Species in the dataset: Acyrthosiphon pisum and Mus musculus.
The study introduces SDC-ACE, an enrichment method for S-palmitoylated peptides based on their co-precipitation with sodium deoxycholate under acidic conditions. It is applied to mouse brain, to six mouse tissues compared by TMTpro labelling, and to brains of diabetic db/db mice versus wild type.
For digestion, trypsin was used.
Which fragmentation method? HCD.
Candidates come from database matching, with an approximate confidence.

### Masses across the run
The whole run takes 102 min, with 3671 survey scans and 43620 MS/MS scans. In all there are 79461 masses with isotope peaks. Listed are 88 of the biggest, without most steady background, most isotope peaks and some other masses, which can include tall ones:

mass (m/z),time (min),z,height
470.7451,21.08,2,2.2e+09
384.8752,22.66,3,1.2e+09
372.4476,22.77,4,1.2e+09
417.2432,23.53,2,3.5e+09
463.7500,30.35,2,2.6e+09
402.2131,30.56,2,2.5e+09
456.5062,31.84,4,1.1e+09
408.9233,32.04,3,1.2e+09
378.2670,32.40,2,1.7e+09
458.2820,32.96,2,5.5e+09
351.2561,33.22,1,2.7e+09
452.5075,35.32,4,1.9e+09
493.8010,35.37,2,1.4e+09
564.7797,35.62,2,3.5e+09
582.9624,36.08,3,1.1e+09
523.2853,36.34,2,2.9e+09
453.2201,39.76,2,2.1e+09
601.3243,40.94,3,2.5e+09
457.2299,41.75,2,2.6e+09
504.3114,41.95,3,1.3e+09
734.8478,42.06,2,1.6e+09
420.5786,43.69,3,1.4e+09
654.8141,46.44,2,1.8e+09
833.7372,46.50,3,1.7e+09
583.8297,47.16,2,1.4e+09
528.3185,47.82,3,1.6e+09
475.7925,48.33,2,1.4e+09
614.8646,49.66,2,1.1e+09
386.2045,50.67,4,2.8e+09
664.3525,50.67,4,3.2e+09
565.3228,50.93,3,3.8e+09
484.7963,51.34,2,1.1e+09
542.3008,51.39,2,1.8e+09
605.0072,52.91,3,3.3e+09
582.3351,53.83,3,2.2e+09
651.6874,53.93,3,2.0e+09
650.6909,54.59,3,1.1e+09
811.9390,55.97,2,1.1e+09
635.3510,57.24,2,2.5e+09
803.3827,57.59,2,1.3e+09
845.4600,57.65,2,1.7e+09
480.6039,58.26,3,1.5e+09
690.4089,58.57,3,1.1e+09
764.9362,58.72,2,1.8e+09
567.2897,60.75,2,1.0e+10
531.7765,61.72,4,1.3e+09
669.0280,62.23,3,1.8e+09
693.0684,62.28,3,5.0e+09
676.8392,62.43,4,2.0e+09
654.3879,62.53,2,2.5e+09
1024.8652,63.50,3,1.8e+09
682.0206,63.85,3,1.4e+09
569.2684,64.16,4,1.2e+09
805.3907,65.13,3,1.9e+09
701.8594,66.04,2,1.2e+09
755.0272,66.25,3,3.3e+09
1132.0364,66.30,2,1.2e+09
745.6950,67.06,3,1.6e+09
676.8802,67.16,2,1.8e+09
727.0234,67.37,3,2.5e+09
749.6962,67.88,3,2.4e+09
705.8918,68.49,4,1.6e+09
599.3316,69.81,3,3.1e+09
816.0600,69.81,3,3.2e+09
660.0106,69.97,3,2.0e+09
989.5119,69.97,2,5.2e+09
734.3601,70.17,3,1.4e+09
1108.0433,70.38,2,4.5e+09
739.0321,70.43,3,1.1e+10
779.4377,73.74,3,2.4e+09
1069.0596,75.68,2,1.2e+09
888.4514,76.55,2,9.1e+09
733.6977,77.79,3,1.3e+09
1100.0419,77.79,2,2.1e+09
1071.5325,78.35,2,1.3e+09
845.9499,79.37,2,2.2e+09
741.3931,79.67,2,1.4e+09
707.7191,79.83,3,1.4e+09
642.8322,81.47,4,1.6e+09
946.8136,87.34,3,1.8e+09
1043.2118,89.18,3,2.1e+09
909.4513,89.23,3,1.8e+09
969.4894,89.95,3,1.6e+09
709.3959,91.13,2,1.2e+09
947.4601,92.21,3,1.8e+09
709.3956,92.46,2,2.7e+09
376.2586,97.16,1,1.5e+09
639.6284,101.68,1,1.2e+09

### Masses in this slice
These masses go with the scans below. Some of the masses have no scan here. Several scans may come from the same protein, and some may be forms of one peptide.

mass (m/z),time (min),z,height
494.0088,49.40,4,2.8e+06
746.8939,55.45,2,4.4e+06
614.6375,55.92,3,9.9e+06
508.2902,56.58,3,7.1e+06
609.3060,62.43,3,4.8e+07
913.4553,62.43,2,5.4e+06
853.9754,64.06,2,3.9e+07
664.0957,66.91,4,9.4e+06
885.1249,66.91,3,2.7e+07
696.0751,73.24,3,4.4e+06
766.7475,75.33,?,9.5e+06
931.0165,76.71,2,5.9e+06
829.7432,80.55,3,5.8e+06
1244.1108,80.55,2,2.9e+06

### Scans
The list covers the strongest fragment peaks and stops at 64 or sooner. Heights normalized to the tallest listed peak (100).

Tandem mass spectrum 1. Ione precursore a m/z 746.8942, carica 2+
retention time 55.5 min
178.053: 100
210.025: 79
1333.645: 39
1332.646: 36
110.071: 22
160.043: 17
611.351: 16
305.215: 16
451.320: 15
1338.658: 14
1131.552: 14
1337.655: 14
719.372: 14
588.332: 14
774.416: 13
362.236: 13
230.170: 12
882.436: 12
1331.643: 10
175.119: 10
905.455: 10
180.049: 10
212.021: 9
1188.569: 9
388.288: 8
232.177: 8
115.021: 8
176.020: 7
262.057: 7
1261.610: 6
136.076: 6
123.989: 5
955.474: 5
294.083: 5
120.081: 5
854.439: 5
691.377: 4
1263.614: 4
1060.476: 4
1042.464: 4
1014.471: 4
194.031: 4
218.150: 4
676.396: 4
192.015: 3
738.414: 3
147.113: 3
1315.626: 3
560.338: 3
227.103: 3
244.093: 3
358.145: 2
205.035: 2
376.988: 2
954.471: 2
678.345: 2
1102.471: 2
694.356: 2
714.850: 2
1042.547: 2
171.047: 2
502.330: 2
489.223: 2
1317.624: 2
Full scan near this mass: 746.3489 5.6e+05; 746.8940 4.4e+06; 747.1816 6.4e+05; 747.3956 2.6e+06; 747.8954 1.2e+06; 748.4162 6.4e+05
Assignment: (+304.21)-GPEMYC(+57.02)K(+304.21) (fairly high, 95%)
From: Laminin subunit alpha-2 (Lama2, Q60675)
Identified fragments:
136.076	immonium Y
305.215	cleaved tag
362.236	b1
451.320	y1
560.338	a3
588.332	b3
611.351	y2
691.377	a4
719.372	b4
774.416	y3
854.439	a5
882.436	b5
905.455	y4
1014.471	a6
1042.464	b6
1131.552	y6

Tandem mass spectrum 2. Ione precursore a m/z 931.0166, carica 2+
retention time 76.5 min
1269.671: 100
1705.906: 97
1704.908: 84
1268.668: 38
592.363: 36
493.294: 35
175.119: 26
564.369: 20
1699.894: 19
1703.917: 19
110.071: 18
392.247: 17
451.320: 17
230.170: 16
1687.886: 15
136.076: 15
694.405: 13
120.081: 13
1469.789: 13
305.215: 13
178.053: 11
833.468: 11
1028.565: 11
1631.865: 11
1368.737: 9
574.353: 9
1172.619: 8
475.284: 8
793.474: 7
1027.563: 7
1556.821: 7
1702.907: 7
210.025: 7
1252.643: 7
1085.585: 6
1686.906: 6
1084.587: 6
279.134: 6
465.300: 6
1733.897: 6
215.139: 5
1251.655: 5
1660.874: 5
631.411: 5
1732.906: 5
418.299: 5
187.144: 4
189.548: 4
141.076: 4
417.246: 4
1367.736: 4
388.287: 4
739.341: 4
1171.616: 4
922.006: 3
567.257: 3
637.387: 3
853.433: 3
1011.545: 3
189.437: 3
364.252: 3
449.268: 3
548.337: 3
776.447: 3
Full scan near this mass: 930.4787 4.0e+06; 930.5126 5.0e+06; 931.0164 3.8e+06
Assignment: (+304.21)-STVPSGPPMTAILER as its M+1 isotope (high, 99%)
From: Myotubularin-related protein 5 (Sbf1, Q6ZPE2)
Identified fragments:
175.119	y1
305.215	cleaved tag
364.252	a1
392.247	b1
417.246	y3
465.300	a2
475.284	b2-H2O
493.294	b2
564.369	a3
567.257	int PSGPPM
574.353	b3-H2O
592.363	b3
776.447	b5
833.468	b6
922.006	precursor-NH3²⁺
1084.587	y10
1085.585	y10+i
1171.616	y11
1172.619	y11+i
1268.668	y12
1269.671	y12+i
1367.736	y13
1368.737	y13+i

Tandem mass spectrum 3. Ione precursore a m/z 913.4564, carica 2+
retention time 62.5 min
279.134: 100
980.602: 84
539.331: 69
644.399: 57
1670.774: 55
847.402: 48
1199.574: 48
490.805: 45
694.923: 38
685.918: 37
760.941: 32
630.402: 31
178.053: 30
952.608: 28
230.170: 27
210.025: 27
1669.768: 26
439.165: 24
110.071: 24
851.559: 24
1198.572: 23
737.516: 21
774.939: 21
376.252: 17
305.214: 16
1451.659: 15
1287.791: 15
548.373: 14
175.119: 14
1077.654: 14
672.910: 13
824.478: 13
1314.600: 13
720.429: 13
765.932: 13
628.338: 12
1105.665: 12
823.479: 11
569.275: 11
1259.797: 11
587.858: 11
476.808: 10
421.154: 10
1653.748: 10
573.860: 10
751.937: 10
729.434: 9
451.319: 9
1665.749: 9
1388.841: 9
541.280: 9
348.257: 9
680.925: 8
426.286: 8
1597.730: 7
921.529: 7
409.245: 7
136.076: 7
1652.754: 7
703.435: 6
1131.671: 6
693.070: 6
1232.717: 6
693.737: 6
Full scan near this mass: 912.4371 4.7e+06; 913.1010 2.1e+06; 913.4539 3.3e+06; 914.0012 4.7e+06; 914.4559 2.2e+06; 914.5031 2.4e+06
Assignment: (+304.21)-AHDGSVFTLC(+57.02)QMR (fairly high, 90%)
From: Echinoderm microtubule-associated protein-like 4 (Eml4, Q3UMY5)
Identified fragments:
110.071	immonium H
175.119	y1
305.214	cleaved tag
348.257	a1
376.252	b1
628.338	b3
1198.572	y10

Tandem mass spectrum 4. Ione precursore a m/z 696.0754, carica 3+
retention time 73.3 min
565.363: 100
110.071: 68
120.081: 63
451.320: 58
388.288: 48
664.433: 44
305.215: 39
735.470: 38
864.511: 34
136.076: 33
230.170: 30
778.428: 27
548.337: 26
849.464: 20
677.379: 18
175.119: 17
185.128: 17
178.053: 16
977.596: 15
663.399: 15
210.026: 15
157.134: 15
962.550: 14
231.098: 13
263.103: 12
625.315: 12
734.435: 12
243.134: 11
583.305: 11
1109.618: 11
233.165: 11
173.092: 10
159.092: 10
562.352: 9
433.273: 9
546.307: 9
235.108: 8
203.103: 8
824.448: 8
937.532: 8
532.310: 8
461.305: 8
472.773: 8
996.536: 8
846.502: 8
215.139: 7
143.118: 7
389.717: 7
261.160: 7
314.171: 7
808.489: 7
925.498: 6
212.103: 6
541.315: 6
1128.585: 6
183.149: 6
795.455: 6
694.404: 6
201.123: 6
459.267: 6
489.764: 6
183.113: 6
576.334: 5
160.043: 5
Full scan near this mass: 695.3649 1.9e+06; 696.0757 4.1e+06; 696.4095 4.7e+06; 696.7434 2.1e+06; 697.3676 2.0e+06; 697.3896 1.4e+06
Assignment: IATEK(+304.21)DFLEAVNK(+304.21) (high, 98%)
From: 26S proteasome regulatory subunit 7 (Psmc2, P46471)
Identified fragments:
120.081	immonium F
157.134	a2
173.092	int AT
185.128	b2
203.103	int TE-CO
215.139	int LE-CO
231.098	int TE
233.165	int FL-CO
235.108	int DF-CO
243.134	int LE
261.160	int FL
263.103	int DF
305.215	cleaved tag
314.171	int LEA
451.320	y1
472.773	b6-H2O²⁺
546.307	b7-H2O²⁺
548.337	y2-NH3
562.352	int EK(+304.21)
565.363	y2
663.399	int TEK(+304.21)
664.433	y3
677.379	int EK(+304.21)D
734.435	int ATEK(+304.21)
735.470	y4
778.428	int TEK(+304.21)D
808.489	int K(+304.21)DFL
824.448	int EK(+304.21)DF
846.502	y5-H2O
864.511	y5
962.550	b6
977.596	y6
1109.618	b7

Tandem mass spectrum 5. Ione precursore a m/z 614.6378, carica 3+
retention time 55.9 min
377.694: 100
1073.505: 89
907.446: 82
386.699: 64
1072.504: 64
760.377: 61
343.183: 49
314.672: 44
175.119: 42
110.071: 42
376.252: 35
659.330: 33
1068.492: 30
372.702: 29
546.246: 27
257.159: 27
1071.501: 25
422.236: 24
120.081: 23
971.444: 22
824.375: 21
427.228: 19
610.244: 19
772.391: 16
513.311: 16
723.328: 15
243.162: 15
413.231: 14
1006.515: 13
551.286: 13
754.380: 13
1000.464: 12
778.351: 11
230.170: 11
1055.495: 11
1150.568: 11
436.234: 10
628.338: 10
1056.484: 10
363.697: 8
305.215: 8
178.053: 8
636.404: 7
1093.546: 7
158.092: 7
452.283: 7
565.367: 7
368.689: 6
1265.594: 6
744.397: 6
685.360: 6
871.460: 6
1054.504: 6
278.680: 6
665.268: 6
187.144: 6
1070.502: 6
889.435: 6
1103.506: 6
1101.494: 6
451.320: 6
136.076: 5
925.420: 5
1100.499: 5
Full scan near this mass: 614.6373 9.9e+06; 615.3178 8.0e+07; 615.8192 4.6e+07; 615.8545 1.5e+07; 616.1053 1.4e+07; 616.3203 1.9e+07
Compared with scan 3, this peptide measures about 15.99 Da heavier. The peaks in common include scan 3's b1, b3 and y1.
Assignment: (+304.21)-AHDGSVFTLC(+57.02)QM(+15.99)R (high, 99%)
From: Echinoderm microtubule-associated protein-like 4 (Eml4, Q3UMY5)
Identified fragments:
110.071	immonium H
120.081	immonium F
158.092	y1-NH3
175.119	y1
257.159	b2²⁺
305.215	cleaved tag
314.672	b3²⁺
343.183	b4²⁺
376.252	b1
377.694	b5-H2O²⁺
386.699	b5²⁺
427.228	b6-H2O²⁺
436.234	b6²⁺
513.311	b2
546.246	y4-CH4SO
551.286	b8-H2O²⁺
610.244	y4
628.338	b3
659.330	y5-CH4SO
685.360	b4
723.328	y5
744.397	a5
754.380	b5-H2O
760.377	y6-CH4SO
772.391	b5
824.375	y6
871.460	b6
907.446	y7-CH4SO
971.444	y7
1006.515	y8-CH4SO
1093.546	y9-CH4SO
1150.568	y10-CH4SO
1265.594	y11-CH4SO

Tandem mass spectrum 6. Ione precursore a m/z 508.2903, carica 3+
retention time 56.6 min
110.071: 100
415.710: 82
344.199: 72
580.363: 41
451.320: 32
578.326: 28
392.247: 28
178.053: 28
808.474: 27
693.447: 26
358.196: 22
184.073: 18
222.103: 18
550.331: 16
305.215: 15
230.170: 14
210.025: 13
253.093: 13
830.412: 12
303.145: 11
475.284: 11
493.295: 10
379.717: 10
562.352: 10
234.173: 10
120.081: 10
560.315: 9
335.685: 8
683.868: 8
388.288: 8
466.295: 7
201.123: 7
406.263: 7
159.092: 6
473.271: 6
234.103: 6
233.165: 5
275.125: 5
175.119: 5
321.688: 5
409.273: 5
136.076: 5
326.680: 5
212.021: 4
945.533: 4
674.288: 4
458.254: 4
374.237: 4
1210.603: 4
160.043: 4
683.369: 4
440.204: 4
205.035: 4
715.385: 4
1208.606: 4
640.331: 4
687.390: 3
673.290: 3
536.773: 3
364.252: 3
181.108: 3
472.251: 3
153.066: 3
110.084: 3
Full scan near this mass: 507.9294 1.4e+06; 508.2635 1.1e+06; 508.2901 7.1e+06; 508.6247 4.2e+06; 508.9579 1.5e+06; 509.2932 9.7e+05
Assignment: (+304.21)-SWHDIEK(+304.21) (high, 99%)
From: Protein transport protein Sec23A (Sec23a, Q01405) (or a close relative)
Identified fragments:
110.071	immonium H
159.092	immonium W
253.093	int HD
305.215	cleaved tag
358.196	b3²⁺
364.252	a1
392.247	b1
415.710	b4²⁺
451.320	y1
472.251	b5²⁺
473.271	y5²⁺
536.773	b6²⁺
550.331	a2
560.315	b2-H2O
562.352	y2-H2O
578.326	b2
580.363	y2
687.390	a3
693.447	y3
715.385	b3
808.474	y4
830.412	b4
945.533	y5

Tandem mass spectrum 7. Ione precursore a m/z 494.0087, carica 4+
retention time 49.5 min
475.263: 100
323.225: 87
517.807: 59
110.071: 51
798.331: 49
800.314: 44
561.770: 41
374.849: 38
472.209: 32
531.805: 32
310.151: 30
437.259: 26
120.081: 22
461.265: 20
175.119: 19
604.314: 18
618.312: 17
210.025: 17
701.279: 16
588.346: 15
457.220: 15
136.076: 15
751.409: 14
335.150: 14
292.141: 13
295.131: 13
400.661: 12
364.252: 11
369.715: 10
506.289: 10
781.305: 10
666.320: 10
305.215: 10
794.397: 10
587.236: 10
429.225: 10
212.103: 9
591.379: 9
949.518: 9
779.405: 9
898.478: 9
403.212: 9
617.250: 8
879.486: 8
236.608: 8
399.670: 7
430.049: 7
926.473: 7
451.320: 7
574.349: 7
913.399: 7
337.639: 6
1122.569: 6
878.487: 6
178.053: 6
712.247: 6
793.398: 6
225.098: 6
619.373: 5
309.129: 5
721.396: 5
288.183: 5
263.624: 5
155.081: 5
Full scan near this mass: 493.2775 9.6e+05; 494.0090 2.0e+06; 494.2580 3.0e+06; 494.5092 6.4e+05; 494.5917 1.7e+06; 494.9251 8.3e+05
Assignment: (+304.21)-NRYPNILPNDHC(+57.02)R (high, 99%)
From: Receptor-type tyrosine-protein phosphatase epsilon (Ptpre, P49446)
Identified fragments:
110.071	immonium H
136.076	immonium Y
175.119	y1
236.608	y3²⁺
288.183	b2²⁺
305.215	cleaved tag
335.150	y2
369.715	b3²⁺
399.670	y6²⁺
472.209	y3
475.263	b5²⁺
531.805	b6²⁺
587.236	y4
588.346	b7²⁺
701.279	y5
721.396	b3-NH3
751.409	b10²⁺
781.305	y6-NH3
798.331	y6
949.518	b5

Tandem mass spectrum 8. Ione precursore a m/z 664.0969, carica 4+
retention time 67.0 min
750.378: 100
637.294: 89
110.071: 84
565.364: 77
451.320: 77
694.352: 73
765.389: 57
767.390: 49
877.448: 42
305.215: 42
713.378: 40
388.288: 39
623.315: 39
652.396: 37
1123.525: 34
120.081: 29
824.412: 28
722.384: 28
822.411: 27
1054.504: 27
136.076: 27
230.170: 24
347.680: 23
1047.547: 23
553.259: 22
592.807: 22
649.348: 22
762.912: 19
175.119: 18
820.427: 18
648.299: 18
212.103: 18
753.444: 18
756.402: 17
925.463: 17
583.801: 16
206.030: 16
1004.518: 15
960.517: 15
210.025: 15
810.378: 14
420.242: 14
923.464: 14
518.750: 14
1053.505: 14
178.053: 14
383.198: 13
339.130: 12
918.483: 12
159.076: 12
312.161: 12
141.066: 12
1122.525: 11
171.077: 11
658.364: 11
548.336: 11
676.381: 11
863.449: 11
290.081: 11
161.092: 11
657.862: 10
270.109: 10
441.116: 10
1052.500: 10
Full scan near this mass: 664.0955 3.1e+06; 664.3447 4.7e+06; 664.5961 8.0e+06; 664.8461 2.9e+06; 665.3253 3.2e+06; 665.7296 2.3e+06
Assignment: (+304.21)-DC(+57.02)GIPLSHLQVDGGM(+15.99)TSNK(+304.21) (high, 99%)
From: Glycerol kinase (Gk, Q64516)
Identified fragments:
110.071	immonium H
305.215	cleaved tag
420.242	b1
451.320	y1
548.336	y2-NH3
565.364	y2
583.801	b8-H2O²⁺
592.807	b8²⁺
637.294	b3
649.348	b9²⁺
652.396	y3
676.381	int PLSHLQ
713.378	b10²⁺
722.384	a4
750.378	b4
753.444	y4
762.912	b11²⁺
820.427	b12²⁺
877.448	b14²⁺
960.517	b6
1047.547	b7

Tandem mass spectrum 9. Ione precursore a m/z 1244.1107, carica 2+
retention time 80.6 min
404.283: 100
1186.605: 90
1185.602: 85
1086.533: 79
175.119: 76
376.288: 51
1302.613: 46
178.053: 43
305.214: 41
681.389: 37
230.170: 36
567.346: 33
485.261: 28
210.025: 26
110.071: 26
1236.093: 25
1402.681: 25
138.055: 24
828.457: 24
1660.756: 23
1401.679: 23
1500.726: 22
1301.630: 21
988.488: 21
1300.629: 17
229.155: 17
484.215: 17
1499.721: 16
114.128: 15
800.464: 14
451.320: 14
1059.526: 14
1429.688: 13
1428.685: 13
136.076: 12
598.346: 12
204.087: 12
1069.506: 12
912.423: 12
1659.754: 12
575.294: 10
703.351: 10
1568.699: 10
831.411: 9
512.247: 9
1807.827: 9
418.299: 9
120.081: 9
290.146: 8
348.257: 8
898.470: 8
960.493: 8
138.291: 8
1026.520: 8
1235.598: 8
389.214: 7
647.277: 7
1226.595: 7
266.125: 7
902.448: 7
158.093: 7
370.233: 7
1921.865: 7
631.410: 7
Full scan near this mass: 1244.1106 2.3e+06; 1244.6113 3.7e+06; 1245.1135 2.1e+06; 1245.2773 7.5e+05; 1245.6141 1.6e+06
Assignment: (+304.21)-VYNFC(+57.02)AQDVPSAQQWVDR (high, 99%)
From: Myotubularin-related protein 5 (Sbf1, Q6ZPE2)
Identified fragments:
120.081	immonium F
136.076	immonium Y
158.093	y1-NH3
175.119	y1
290.146	y2
305.214	cleaved tag
376.288	a1
389.214	y3
404.283	b1
512.247	int PSAQQ
567.346	b2
575.294	y4
681.389	b3
703.351	y5
800.464	a4
828.457	b4
831.411	y6
902.448	y7
960.493	a5
988.488	b5
1059.526	b6
1069.506	y9-NH3
1086.533	y9
1185.602	y10
1186.605	y10+i
1235.598	precursor-NH3²⁺
1300.629	y11
1301.630	y11+i
1302.613	b8
1401.679	b9
1402.681	b9+i
1428.685	y12
1429.688	y12+i
1499.721	y13
1500.726	y13+i
1659.754	y14

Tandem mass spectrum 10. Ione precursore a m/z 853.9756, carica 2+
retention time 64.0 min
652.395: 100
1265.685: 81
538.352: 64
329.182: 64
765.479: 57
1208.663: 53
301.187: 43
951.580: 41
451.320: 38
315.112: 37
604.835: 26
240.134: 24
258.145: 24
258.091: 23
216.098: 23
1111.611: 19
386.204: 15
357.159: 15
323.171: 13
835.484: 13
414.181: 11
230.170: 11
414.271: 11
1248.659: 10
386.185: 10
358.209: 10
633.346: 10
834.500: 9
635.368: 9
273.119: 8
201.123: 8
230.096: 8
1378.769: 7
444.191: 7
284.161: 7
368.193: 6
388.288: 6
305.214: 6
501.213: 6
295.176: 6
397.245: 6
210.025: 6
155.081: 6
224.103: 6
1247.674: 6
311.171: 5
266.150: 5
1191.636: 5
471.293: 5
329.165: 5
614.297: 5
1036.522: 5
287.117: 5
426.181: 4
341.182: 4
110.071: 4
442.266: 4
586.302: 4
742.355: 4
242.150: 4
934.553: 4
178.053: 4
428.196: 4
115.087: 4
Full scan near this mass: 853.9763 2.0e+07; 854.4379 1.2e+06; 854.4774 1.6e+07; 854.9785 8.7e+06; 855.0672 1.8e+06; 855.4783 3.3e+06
Assignment: ISGAIGPC(+57.02)VSLNSK(+304.21) (high, 99%)
From: Protein transport protein Sec23A (Sec23a, Q01405)
Identified fragments:
155.081	int GP
201.123	b2
216.098	int SGA
230.096	int PC(+57.02)-CO
240.134	b3-H2O
242.150	int GAI
258.091	int PC(+57.02)
258.145	b3
301.187	a4
305.214	cleaved tag
311.171	b4-H2O
315.112	int GPC(+57.02)
329.182	b4
357.159	int PC(+57.02)V
414.181	int GPC(+57.02)V
414.271	a5
428.196	int IGPC(+57.02)
442.266	b5
444.191	int PC(+57.02)VS
451.320	y1
538.352	y2
604.835	y8²⁺
633.346	y9²⁺
635.368	y3-NH3
652.395	y3
765.479	y4
834.500	y5-H2O
835.484	y5-NH3
934.553	y6-NH3
951.580	y6
1111.611	y7
1191.636	y8-NH3
1208.663	y8
1247.674	y9-H2O
1248.659	y9-NH3
1265.685	y9
1378.769	y10

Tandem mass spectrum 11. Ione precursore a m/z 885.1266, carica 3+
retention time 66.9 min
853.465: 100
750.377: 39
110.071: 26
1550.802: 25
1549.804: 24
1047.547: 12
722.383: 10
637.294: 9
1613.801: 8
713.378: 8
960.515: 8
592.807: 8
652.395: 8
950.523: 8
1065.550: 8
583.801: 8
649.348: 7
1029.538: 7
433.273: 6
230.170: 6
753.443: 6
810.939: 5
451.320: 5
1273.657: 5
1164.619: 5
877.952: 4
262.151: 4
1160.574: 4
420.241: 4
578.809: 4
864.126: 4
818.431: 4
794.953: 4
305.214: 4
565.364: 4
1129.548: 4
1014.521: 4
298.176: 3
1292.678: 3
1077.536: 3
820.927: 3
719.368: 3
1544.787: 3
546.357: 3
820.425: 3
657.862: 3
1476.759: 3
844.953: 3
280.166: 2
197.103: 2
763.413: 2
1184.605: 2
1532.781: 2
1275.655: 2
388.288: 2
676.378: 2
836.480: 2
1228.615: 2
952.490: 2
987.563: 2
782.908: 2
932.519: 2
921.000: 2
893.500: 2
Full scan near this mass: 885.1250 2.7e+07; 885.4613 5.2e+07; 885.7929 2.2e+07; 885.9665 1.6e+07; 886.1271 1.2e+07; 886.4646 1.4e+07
The same neutral mass as scan 8, at another charge and at about the same time. Shared peaks include that scan's b8²⁺, b9²⁺, b10²⁺, b12²⁺, y1, y2, y3 and y4.
Assignment: (+304.21)-DC(+57.02)GIPLSHLQVDGGM(+15.99)TSNK(+304.21) (high, 99%)
From: Glycerol kinase (Gk, Q64516)
Identified fragments:
110.071	immonium H
280.166	int PLS-H2O
298.176	int PLS
305.214	cleaved tag
420.241	b1
451.320	y1
565.364	y2
583.801	b8-H2O²⁺
592.807	b8²⁺
637.294	b3
649.348	b9²⁺
652.395	y3
676.378	int PLSHLQ
713.378	b10²⁺
722.383	a4
750.377	b4
753.443	y4
820.425	b12²⁺
820.927	b12²⁺+i
836.480	y5-CH4SO
893.500	y6-CH4SO
932.519	a6
950.523	y7-CH4SO
952.490	y15²⁺
960.515	b6
1014.521	y7
1029.538	b7-H2O
1047.547	b7
1065.550	y8-CH4SO
1129.548	y8
1164.619	y9-CH4SO
1184.605	b8
1228.615	y9
1292.678	y10-CH4SO

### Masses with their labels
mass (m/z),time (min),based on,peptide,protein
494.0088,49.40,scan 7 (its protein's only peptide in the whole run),(+304.21)-NRYPNILPNDHC(+57.02)R,Ptpre (rests on one peptide)
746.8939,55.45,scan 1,(+304.21)-GPEMYC(+57.02)K(+304.21),Lama2
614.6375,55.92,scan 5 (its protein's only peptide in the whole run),(+304.21)-AHDGSVFTLC(+57.02)QM(+15.99)R,Eml4 (rests on one peptide)
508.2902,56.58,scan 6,(+304.21)-SWHDIEK(+304.21),Sec23a (or a close relative)
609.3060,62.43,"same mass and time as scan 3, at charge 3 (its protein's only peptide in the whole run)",(+304.21)-AHDGSVFTLC(+57.02)QMR,Eml4 (rests on one peptide)
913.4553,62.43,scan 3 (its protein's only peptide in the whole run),(+304.21)-AHDGSVFTLC(+57.02)QMR,Eml4 (rests on one peptide)
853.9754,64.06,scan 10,ISGAIGPC(+57.02)VSLNSK(+304.21),Sec23a
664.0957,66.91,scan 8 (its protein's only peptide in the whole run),(+304.21)-DC(+57.02)GIPLSHLQVDGGM(+15.99)TSNK(+304.21),Gk (rests on one peptide)
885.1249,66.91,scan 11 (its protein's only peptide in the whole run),(+304.21)-DC(+57.02)GIPLSHLQVDGGM(+15.99)TSNK(+304.21),Gk (rests on one peptide)
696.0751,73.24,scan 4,IATEK(+304.21)DFLEAVNK(+304.21),Psmc2
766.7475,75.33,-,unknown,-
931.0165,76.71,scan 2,(+304.21)-STVPSGPPMTAILER as its M+1 isotope,Sbf1
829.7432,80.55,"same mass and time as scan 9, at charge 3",(+304.21)-VYNFC(+57.02)AQDVPSAQQWVDR,Sbf1
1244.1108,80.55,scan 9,(+304.21)-VYNFC(+57.02)AQDVPSAQQWVDR,Sbf1

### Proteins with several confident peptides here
- Scans 2 and 9: 2 peptides of Myotubularin-related protein 5 (Sbf1, Q6ZPE2). These scans cover residues 537-551 and 1842-1859 of its 1867 residues.
- Scans 6 and 10: 2 peptides of Protein transport protein Sec23A (Sec23a, Q01405). These scans cover residues 312-318 and 416-429 of its 765 residues. 1 of the peptides could also come from a close relative.